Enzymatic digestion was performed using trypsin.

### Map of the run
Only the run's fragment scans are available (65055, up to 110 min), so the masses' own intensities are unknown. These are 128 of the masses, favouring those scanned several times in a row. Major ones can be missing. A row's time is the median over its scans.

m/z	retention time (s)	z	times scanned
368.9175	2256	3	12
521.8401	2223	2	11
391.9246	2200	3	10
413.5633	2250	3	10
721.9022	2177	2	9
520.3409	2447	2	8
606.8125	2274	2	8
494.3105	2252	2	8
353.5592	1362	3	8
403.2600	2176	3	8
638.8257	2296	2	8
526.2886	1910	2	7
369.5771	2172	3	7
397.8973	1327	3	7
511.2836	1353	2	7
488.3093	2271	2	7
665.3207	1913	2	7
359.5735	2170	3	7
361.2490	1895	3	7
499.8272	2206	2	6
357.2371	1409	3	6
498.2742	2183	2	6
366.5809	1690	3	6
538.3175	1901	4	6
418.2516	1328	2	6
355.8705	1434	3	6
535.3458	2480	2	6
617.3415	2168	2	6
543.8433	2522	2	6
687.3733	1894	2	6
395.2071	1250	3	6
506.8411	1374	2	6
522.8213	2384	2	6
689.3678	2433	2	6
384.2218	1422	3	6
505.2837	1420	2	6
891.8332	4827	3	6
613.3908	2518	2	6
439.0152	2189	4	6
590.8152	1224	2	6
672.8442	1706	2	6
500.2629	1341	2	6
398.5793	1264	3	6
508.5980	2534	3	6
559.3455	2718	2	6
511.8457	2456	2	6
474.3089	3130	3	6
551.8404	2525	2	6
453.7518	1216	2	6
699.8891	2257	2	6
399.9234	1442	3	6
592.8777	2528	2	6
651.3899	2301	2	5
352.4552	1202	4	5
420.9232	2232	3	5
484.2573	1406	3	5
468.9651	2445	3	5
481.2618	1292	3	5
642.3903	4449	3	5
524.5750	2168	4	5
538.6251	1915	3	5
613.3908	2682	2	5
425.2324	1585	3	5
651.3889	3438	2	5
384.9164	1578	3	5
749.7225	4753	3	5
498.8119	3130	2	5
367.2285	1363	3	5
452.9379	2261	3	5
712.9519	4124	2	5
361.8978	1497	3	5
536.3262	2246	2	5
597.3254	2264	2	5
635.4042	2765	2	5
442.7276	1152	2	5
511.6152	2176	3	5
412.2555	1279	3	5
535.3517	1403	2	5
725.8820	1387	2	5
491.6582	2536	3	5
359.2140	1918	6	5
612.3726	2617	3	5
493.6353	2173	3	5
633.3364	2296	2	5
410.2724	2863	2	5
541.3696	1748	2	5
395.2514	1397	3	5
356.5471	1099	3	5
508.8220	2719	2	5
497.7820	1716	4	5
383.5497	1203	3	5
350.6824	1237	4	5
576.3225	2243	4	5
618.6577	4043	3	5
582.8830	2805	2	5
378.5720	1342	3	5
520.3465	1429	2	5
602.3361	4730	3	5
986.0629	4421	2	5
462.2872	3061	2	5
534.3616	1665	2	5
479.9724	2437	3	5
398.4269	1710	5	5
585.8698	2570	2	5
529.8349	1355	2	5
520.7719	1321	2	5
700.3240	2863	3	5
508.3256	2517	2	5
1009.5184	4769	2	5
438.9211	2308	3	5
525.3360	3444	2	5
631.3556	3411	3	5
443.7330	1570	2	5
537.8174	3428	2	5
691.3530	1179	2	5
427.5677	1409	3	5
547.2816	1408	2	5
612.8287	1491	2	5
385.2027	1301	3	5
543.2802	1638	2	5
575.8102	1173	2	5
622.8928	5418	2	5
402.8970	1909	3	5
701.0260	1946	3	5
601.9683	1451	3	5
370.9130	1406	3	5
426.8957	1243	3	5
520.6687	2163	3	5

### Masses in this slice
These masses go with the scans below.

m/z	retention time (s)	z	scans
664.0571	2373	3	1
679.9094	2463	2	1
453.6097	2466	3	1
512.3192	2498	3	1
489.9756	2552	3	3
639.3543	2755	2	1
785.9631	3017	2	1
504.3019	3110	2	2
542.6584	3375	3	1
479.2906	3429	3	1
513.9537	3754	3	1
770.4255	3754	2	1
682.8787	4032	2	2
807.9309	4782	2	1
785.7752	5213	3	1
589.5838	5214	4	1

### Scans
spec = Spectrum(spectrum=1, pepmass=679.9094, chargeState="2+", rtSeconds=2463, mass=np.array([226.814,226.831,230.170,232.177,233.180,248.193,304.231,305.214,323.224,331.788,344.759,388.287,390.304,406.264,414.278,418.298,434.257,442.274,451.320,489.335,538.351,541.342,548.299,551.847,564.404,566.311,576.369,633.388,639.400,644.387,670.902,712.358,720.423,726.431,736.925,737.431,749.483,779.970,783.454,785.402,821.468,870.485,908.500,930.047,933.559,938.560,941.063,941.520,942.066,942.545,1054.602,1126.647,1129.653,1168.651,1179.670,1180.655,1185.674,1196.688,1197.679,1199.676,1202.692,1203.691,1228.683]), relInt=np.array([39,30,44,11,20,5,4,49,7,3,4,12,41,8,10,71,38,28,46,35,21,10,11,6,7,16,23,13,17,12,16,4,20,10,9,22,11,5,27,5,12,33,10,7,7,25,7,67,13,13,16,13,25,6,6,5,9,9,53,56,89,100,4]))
Call: [TMTpro]-IASGSTSK[TMTpro]
Certainty: almost certain, 99%
Could also be: none found
Peak assignments: 305.214 is cleaved tag | 390.304 is a1 | 418.298 is b1 | 451.320 is y1 | 489.335 is b2 | 538.351 is y2 | 576.369 is b3 | 633.388 is b4 | 639.400 is y3 | 670.902 is prec-H2O²⁺ | 720.423 is b5 | 726.431 is y4 | 783.454 is y5 | 821.468 is b6 | 870.485 is y6 | 908.500 is b7 | 941.520 is y7

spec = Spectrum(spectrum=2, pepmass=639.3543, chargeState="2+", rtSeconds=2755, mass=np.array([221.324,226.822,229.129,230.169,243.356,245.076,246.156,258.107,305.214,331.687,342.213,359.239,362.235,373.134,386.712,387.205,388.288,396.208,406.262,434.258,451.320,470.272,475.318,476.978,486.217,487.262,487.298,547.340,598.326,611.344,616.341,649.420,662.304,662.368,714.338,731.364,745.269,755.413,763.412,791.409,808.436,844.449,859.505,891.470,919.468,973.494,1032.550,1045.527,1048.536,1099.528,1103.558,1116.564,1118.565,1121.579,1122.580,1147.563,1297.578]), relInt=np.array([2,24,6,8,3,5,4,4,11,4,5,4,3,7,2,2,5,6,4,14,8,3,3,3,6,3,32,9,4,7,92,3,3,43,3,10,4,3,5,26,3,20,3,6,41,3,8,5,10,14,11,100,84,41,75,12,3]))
Call: [TMTpro]-EIDEQIAR
Certainty: almost certain, 99%
Could also be: none found
Peak assignments: 229.129 is y2-NH3 | 246.156 is y2 | 305.214 is cleaved tag | 342.213 is y3-NH3 | 359.239 is y3 | 373.134 is internal DEQ | 406.262 is a1 | 434.258 is b1 | 470.272 is y4-NH3 | 486.217 is internal IDEQ | 487.298 is y4 | 547.340 is b2 | 598.326 is y5-H2O | 616.341 is y5 | 662.368 is b3 | 714.338 is y6-NH3 | 731.364 is y6 | 763.412 is a4 | 791.409 is b4 | 844.449 is y7 | 891.470 is a5 | 919.468 is b5 | 1032.550 is b6

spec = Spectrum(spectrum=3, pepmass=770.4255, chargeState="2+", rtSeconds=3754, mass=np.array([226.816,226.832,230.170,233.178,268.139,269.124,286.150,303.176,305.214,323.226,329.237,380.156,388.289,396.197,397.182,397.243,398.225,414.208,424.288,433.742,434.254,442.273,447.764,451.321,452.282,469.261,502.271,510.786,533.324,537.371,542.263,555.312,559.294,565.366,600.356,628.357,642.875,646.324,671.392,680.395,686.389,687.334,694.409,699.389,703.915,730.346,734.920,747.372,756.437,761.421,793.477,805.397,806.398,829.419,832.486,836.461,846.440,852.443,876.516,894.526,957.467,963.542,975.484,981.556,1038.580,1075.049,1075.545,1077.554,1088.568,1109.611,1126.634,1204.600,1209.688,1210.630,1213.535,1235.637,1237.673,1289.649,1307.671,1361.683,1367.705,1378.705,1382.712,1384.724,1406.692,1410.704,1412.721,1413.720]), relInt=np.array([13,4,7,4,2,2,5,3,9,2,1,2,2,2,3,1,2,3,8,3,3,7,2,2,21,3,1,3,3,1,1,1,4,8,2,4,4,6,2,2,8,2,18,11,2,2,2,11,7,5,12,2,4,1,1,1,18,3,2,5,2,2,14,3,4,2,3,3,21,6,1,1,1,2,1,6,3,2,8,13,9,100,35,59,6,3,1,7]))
Call: [TMTpro]-FLEVTSGAQQR
Certainty: almost certain, 99%
Could also be: none found
Peak assignments: 286.150 is y2-NH3 | 303.176 is y2 | 305.214 is cleaved tag | 414.208 is y3-NH3 | 424.288 is a1 | 452.282 is b1 | 502.271 is y4 | 537.371 is a2 | 542.263 is y5-NH3 | 559.294 is y5 | 565.366 is b2 | 646.324 is y6 | 694.409 is b3 | 730.346 is y7-NH3 | 747.372 is y7 | 761.421 is prec-H2O²⁺ | 793.477 is b4 | 829.419 is y8-NH3 | 846.440 is y8 | 876.516 is b5-H2O | 894.526 is b5 | 957.467 is y9-H2O | 963.542 is b6-H2O | 975.484 is y9 | 981.556 is b6 | 1038.580 is b7 | 1088.568 is y10 | 1109.611 is b8 | 1237.673 is b9

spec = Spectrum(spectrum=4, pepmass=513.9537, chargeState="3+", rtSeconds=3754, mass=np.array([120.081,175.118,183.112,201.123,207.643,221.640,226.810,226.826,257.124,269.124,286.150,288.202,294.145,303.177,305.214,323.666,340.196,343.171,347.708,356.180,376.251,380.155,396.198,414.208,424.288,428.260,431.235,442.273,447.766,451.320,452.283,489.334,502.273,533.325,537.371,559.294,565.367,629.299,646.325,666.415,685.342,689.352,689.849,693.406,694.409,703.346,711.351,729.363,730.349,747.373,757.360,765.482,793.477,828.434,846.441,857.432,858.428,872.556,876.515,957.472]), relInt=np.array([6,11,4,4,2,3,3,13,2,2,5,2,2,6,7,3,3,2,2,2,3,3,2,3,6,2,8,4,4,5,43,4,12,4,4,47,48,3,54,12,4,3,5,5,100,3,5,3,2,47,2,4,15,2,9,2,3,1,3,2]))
The same neutral mass as scan 3, in a different charge state and at about the same time. Shared peaks include scan 3's b3, b4, y2, y4, y5, y6, y7 and y8.
Call: [TMTpro]-FLEVTSGAQQR
Certainty: almost certain, 99%
Could also be: none found
Peak assignments: 120.081 is Imm-F | 175.118 is y1 | 183.112 is internal VT-H2O | 201.123 is internal VT | 257.124 is internal QQ | 286.150 is y2-NH3 | 303.177 is y2 | 305.214 is cleaved tag | 323.666 is y6²⁺ | 414.208 is y3-NH3 | 424.288 is a1 | 431.235 is y3 | 452.283 is b1 | 502.273 is y4 | 537.371 is a2 | 559.294 is y5 | 565.367 is b2 | 629.299 is y6-NH3 | 646.325 is y6 | 666.415 is a3 | 694.409 is b3 | 729.363 is y7-H2O | 730.349 is y7-NH3 | 747.373 is y7 | 765.482 is a4 | 793.477 is b4 | 828.434 is y8-H2O | 846.441 is y8 | 876.515 is b5-H2O | 957.472 is y9-H2O

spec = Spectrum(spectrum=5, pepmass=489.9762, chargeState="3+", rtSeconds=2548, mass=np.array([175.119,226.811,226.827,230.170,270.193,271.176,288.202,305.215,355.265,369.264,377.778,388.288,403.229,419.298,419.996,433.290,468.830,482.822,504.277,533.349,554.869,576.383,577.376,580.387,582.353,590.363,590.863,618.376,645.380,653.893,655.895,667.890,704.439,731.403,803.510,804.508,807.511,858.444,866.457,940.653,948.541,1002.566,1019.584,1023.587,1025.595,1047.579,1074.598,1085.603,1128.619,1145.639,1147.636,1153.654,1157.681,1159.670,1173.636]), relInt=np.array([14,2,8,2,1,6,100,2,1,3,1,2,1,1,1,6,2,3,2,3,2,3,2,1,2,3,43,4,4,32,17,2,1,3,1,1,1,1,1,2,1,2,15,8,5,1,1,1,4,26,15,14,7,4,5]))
Call: [TMTpro]-K[TMTpro]QVTDLR
Certainty: almost certain, 99%
Could also be: none found
Peak assignments: 175.119 is y1 | 270.193 is y2-H2O | 271.176 is y2-NH3 | 288.202 is y2 | 305.215 is cleaved tag | 369.264 is b1²⁺ | 403.229 is y3 | 433.290 is b2²⁺ | 482.822 is b3²⁺ | 504.277 is y4 | 533.349 is b4²⁺ | 582.353 is b5-NH3²⁺ | 590.863 is b5²⁺ | 731.403 is y6

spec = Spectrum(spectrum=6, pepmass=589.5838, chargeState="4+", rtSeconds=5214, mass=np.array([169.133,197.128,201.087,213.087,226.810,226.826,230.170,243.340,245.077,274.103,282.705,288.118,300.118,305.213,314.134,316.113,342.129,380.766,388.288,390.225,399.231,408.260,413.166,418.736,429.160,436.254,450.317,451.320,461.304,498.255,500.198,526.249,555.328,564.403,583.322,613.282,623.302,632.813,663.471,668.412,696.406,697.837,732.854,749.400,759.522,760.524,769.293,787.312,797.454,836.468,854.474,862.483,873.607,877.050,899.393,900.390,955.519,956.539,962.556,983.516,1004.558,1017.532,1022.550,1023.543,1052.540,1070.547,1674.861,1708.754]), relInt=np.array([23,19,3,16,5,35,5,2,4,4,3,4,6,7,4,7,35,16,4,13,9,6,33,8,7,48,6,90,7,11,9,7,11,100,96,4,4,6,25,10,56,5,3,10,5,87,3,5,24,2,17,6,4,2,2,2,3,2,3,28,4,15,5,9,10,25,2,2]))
Call: [TMTpro]-MFITGESPDEALPVLK[TMTpro]
Certainty: almost certain, 99%
Could also be: none found
Peak assignments: 169.133 is internal PV-CO | 197.128 is internal PV | 201.087 is internal EA | 213.087 is internal PD | 245.077 is internal DE | 274.103 is internal GES | 282.705 is y2²⁺ | 288.118 is internal TGE | 300.118 is internal SPD | 305.213 is cleaved tag | 314.134 is internal ESP | 316.113 is internal DEA | 342.129 is internal PDE | 380.766 is y4²⁺ | 408.260 is a1 | 413.166 is internal PDEA | 429.160 is internal ESPD | 436.254 is b1 | 451.320 is y1 | 526.249 is internal PDEAL | 555.328 is a2 | 564.403 is y2 | 583.322 is b2 | 623.302 is internal PDEALP | 663.471 is y3 | 668.412 is a3 | 696.406 is b3 | 760.524 is y4 | 797.454 is b4 | 836.468 is b5-H2O | 854.474 is b5 | 873.607 is y5 | 955.519 is a6 | 983.516 is b6 | 1052.540 is b7-H2O | 1070.547 is b7

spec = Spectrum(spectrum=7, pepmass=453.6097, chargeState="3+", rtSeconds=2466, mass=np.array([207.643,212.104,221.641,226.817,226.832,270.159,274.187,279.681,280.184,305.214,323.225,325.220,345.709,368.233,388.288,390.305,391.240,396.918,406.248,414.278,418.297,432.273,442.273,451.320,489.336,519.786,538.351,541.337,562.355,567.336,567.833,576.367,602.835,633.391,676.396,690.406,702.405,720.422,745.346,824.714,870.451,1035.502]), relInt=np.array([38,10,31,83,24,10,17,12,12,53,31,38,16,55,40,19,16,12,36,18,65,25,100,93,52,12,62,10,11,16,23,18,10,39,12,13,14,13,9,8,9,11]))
Same neutral mass as scan 1, at another charge and at about the same time. The peaks in common include that scan's b1, b2, b3, b4, b5, y1 and y2.
Call: [TMTpro]-IASGSTSK[TMTpro]
Certainty: almost certain, 99%
Could also be: none found
Peak assignments: 305.214 is cleaved tag | 390.305 is a1 | 418.297 is b1 | 451.320 is y1 | 489.336 is b2 | 538.351 is y2 | 576.367 is b3 | 633.391 is b4 | 702.405 is b5-H2O | 720.422 is b5

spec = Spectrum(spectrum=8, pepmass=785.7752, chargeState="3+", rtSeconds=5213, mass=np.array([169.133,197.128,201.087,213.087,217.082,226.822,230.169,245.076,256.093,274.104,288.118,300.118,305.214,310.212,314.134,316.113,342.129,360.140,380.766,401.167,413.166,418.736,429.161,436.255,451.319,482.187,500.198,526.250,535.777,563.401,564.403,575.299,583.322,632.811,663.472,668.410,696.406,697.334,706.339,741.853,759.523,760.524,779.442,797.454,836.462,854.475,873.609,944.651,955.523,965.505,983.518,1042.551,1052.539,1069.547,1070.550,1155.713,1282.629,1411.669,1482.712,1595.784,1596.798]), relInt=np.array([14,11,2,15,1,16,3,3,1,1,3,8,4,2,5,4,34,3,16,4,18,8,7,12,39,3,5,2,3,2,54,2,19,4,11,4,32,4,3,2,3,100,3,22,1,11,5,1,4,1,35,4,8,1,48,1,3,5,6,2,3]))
The same neutral mass as scan 6, at another charge and at about the same time. The peaks in common include scan 6's b6, b7, y1, y2, y3, y4, y4²⁺ and y5.
Call: [TMTpro]-MFITGESPDEALPVLK[TMTpro]
Certainty: almost certain, 99%
Could also be: none found
Peak assignments: 169.133 is internal PV-CO | 197.128 is internal PV | 201.087 is internal EA | 213.087 is internal PD | 217.082 is internal ES | 245.076 is internal DE | 256.093 is internal GES-H2O | 274.104 is internal GES | 288.118 is internal TGE | 300.118 is internal SPD | 305.214 is cleaved tag | 310.212 is internal LPV | 314.134 is internal ESP | 316.113 is internal DEA | 342.129 is internal PDE | 380.766 is y4²⁺ | 413.166 is internal PDEA | 429.161 is internal ESPD | 436.255 is b1 | 451.319 is y1 | 526.250 is internal PDEAL | 564.403 is y2 | 583.322 is b2 | 663.472 is y3 | 668.410 is a3 | 696.406 is b3 | 760.524 is y4 | 779.442 is b4-H2O | 797.454 is b4 | 836.462 is b5-H2O | 854.475 is b5 | 873.609 is y5 | 944.651 is y6 | 955.523 is a6 | 965.505 is b6-H2O | 983.518 is b6 | 1042.551 is a7 | 1052.539 is b7-H2O | 1070.550 is b7 | 1282.629 is b9 | 1411.669 is b10 | 1482.712 is b11 | 1595.784 is b12 | 1596.798 is b12+i

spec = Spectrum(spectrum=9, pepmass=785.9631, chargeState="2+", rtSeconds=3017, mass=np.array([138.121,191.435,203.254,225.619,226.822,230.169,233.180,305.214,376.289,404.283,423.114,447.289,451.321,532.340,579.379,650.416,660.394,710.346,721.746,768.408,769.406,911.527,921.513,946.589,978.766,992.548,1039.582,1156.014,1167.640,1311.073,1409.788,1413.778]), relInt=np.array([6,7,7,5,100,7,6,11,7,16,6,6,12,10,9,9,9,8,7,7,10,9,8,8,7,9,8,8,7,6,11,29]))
Call: [TMTpro]-VQQFNAQK[TMTpro]
Certainty: almost certain, 99%
Could also be: none found
Peak assignments: 305.214 is cleaved tag | 376.289 is a1 | 404.283 is b1 | 451.321 is y1 | 532.340 is b2 | 579.379 is y2 | 650.416 is y3 | 660.394 is b3 | 911.527 is y5 | 921.513 is b5 | 992.548 is b6 | 1039.582 is y6 | 1167.640 is y7

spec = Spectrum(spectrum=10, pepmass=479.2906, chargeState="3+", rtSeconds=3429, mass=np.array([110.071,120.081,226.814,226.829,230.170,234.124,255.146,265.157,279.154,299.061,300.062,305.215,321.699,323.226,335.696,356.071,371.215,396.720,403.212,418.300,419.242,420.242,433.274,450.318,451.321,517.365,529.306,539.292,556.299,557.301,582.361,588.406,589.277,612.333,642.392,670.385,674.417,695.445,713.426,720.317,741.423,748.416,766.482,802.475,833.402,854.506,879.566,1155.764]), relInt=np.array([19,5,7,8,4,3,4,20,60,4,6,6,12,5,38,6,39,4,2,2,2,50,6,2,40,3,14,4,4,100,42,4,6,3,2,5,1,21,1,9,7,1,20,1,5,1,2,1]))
Call: [TMTpro]-DHLALMK[TMTpro]
Certainty: almost certain, 99%
Could also be: none found
Peak assignments: 110.071 is Imm-H | 279.154 is b2²⁺ | 305.215 is cleaved tag | 335.696 is b3²⁺ | 371.215 is b4²⁺ | 420.242 is b1 | 451.321 is y1 | 529.306 is a2 | 539.292 is b2-H2O | 557.301 is b2 | 582.361 is y2 | 642.392 is a3 | 670.385 is b3 | 695.445 is y3 | 713.426 is a4 | 741.423 is b4 | 766.482 is y4 | 854.506 is b5 | 879.566 is y5

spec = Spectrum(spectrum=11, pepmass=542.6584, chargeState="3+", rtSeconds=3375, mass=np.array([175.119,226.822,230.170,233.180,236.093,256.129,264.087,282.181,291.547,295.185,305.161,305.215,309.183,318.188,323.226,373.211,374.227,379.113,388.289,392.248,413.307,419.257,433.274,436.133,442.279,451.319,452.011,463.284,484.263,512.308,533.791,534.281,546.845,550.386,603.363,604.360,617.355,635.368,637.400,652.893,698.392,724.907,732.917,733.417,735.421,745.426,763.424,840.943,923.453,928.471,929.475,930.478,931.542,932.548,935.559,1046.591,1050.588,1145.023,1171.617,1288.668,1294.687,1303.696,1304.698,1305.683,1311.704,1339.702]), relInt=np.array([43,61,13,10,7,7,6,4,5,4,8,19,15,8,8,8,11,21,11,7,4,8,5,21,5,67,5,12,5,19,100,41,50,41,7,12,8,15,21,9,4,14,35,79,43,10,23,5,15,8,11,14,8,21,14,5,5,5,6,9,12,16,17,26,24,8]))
Call: [TMTpro]-NN[Deamidated]GK[TMTpro]PALFR
Certainty: almost certain, 99%
Could also be: none found
Peak assignments: 175.119 is y1 | 305.161 is y2-NH3 | 305.215 is cleaved tag | 419.257 is b1 | 512.308 is b4²⁺ | 534.281 is b2 | 546.845 is y7²⁺ | 603.363 is y5 | 604.360 is y8²⁺ | 652.893 is b7²⁺

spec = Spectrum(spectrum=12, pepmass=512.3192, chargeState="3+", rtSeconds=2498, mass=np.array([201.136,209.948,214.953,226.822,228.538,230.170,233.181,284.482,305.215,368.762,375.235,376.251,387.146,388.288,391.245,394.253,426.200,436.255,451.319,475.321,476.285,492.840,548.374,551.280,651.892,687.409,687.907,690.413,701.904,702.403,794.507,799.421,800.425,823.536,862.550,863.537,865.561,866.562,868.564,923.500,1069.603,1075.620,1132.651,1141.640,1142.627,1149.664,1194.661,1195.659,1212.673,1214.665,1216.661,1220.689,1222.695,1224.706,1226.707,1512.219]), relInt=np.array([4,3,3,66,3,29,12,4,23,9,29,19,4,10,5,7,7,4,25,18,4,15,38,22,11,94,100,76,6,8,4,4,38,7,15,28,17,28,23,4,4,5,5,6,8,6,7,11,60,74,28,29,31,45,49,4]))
Call: not identified

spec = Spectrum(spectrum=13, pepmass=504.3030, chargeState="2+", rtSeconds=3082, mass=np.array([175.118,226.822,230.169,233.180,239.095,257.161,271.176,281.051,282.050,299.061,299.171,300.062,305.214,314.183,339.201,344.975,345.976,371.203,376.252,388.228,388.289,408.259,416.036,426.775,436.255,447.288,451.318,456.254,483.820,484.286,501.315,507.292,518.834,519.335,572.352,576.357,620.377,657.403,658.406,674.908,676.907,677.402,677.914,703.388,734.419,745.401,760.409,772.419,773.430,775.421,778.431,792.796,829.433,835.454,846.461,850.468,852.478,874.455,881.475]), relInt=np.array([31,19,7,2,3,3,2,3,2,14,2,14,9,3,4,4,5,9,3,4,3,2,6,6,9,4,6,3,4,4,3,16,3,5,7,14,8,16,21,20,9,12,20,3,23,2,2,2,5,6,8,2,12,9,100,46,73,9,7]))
Call: [TMTpro]-MALGGVR
Certainty: almost certain, 99%
Could also be: none found
Peak assignments: 175.118 is y1 | 257.161 is y2-NH3 | 299.171 is internal ALGG | 305.214 is cleaved tag | 314.183 is y3-NH3 | 371.203 is y4-NH3 | 388.228 is y4 | 408.259 is a1 | 436.255 is b1 | 484.286 is y5-NH3 | 501.315 is y5 | 507.292 is b2 | 572.352 is y6 | 620.377 is b3 | 677.402 is b4 | 734.419 is b5

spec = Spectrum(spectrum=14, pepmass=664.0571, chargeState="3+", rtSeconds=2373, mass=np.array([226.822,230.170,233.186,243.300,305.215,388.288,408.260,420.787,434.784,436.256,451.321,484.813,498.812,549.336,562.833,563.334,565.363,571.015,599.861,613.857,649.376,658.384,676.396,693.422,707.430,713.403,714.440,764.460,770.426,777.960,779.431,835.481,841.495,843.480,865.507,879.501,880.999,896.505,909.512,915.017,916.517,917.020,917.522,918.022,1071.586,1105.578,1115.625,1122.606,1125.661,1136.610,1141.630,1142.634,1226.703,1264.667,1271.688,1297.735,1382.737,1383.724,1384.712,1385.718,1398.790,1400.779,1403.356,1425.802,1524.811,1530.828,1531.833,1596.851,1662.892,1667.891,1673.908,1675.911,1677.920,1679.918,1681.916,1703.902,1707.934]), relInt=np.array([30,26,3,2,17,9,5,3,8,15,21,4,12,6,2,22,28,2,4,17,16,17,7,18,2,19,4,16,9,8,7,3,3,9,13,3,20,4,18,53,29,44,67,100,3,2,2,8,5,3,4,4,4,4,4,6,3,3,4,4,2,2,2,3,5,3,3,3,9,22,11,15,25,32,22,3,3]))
Call: [TMTpro]-MK[TMTpro]QETAQNK[TMTpro]
Certainty: almost certain, 99%
Could also be: none found
Peak assignments: 305.215 is cleaved tag | 408.260 is a1 | 434.784 is b2²⁺ | 436.256 is b1 | 451.321 is y1 | 498.812 is b3²⁺ | 563.334 is b4²⁺ | 565.363 is y2 | 613.857 is b5²⁺ | 649.376 is b6²⁺ | 658.384 is prec-NH3³⁺ | 676.396 is y3-NH3 | 693.422 is y3 | 713.403 is b7²⁺ | 764.460 is y4 | 770.426 is b8²⁺ | 777.960 is y8²⁺ | 865.507 is y5 | 1105.578 is y7-NH3 | 1122.606 is y7 | 1125.661 is b4 | 1226.703 is b5 | 1297.735 is b6 | 1425.802 is b7

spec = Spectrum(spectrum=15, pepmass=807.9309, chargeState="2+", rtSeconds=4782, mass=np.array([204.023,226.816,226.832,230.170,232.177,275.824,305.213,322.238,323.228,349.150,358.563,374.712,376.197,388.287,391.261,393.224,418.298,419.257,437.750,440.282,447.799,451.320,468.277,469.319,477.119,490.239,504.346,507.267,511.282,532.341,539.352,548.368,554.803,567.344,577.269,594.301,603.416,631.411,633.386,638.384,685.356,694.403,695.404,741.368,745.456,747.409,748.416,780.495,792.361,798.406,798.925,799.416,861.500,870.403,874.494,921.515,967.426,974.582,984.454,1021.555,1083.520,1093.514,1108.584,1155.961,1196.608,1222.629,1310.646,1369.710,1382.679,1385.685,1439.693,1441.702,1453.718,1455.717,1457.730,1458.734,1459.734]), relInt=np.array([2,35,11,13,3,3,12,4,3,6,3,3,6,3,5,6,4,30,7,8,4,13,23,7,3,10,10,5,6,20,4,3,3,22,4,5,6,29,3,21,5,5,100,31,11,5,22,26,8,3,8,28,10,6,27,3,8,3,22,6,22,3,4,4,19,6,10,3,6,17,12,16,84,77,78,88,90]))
Call: [TMTpro]-NLVNEFSNFAR
Certainty: almost certain, 99%
Could also be: none found
Peak assignments: 305.213 is cleaved tag | 349.150 is internal FSN | 376.197 is y3-NH3 | 391.261 is a1 | 393.224 is y3 | 419.257 is b1 | 490.239 is y4-NH3 | 504.346 is a2 | 507.267 is y4 | 532.341 is b2 | 577.269 is y5-NH3 | 594.301 is y5 | 603.416 is a3 | 631.411 is b3 | 741.368 is y6 | 745.456 is b4 | 798.925 is prec-H2O²⁺ | 799.416 is prec-NH3²⁺ | 870.403 is y7 | 874.494 is b5 | 967.426 is y8-NH3 | 984.454 is y8 | 1021.555 is b6 | 1083.520 is y9 | 1108.584 is b7 | 1196.608 is y10 | 1222.629 is b8 | 1369.710 is b9

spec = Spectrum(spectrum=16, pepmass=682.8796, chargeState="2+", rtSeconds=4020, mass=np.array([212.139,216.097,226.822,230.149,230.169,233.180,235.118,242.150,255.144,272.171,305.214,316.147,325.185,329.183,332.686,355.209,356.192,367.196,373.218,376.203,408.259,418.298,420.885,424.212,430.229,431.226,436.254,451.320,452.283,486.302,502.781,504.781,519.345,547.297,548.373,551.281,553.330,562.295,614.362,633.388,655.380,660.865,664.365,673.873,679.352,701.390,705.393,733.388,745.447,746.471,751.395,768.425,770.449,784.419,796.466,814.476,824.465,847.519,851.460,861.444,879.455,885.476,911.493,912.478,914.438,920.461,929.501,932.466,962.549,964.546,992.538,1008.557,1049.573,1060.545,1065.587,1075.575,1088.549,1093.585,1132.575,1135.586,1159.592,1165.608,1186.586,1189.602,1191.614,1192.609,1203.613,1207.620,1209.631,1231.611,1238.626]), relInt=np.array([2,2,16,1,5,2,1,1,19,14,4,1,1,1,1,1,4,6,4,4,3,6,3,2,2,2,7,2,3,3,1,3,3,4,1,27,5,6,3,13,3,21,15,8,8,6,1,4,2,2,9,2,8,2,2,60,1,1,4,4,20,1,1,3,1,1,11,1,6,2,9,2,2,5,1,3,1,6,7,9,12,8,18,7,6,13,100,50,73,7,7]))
Call: [TMTpro]-MDLSQLTPR
Certainty: almost certain, 99%
Could also be: none found
Peak assignments: 255.144 is y2-NH3 | 272.171 is y2 | 305.214 is cleaved tag | 329.183 is internal LSQ | 355.209 is y3-H2O | 356.192 is y3-NH3 | 373.218 is y3 | 408.259 is a1 | 430.229 is internal SQLT | 436.254 is b1 | 486.302 is y4 | 551.281 is b2 | 614.362 is y5 | 664.365 is b3 | 673.873 is prec-H2O²⁺ | 701.390 is y6 | 733.388 is b4-H2O | 751.395 is b4 | 796.466 is y7-H2O | 814.476 is y7 | 851.460 is a5 | 861.444 is b5-H2O | 879.455 is b5 | 911.493 is y8-H2O | 912.478 is y8-NH3 | 929.501 is y8 | 964.546 is a6 | 992.538 is b6 | 1065.587 is a7 | 1075.575 is b7-H2O | 1093.585 is b7

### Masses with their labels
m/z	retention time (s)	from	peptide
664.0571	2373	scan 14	[TMTpro]-MK[TMTpro]QETAQNK[TMTpro]
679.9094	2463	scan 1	[TMTpro]-IASGSTSK[TMTpro]
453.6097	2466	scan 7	[TMTpro]-IASGSTSK[TMTpro]
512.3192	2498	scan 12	unlabelled
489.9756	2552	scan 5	[TMTpro]-K[TMTpro]QVTDLR
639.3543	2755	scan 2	[TMTpro]-EIDEQIAR
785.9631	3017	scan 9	[TMTpro]-VQQFNAQK[TMTpro]
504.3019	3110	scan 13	[TMTpro]-MALGGVR
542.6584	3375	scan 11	[TMTpro]-NN[Deamidated]GK[TMTpro]PALFR
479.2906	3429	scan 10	[TMTpro]-DHLALMK[TMTpro]
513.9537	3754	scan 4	[TMTpro]-FLEVTSGAQQR
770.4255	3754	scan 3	[TMTpro]-FLEVTSGAQQR
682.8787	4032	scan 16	[TMTpro]-MDLSQLTPR
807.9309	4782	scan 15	[TMTpro]-NLVNEFSNFAR
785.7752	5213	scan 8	[TMTpro]-MFITGESPDEALPVLK[TMTpro]
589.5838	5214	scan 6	[TMTpro]-MFITGESPDEALPVLK[TMTpro]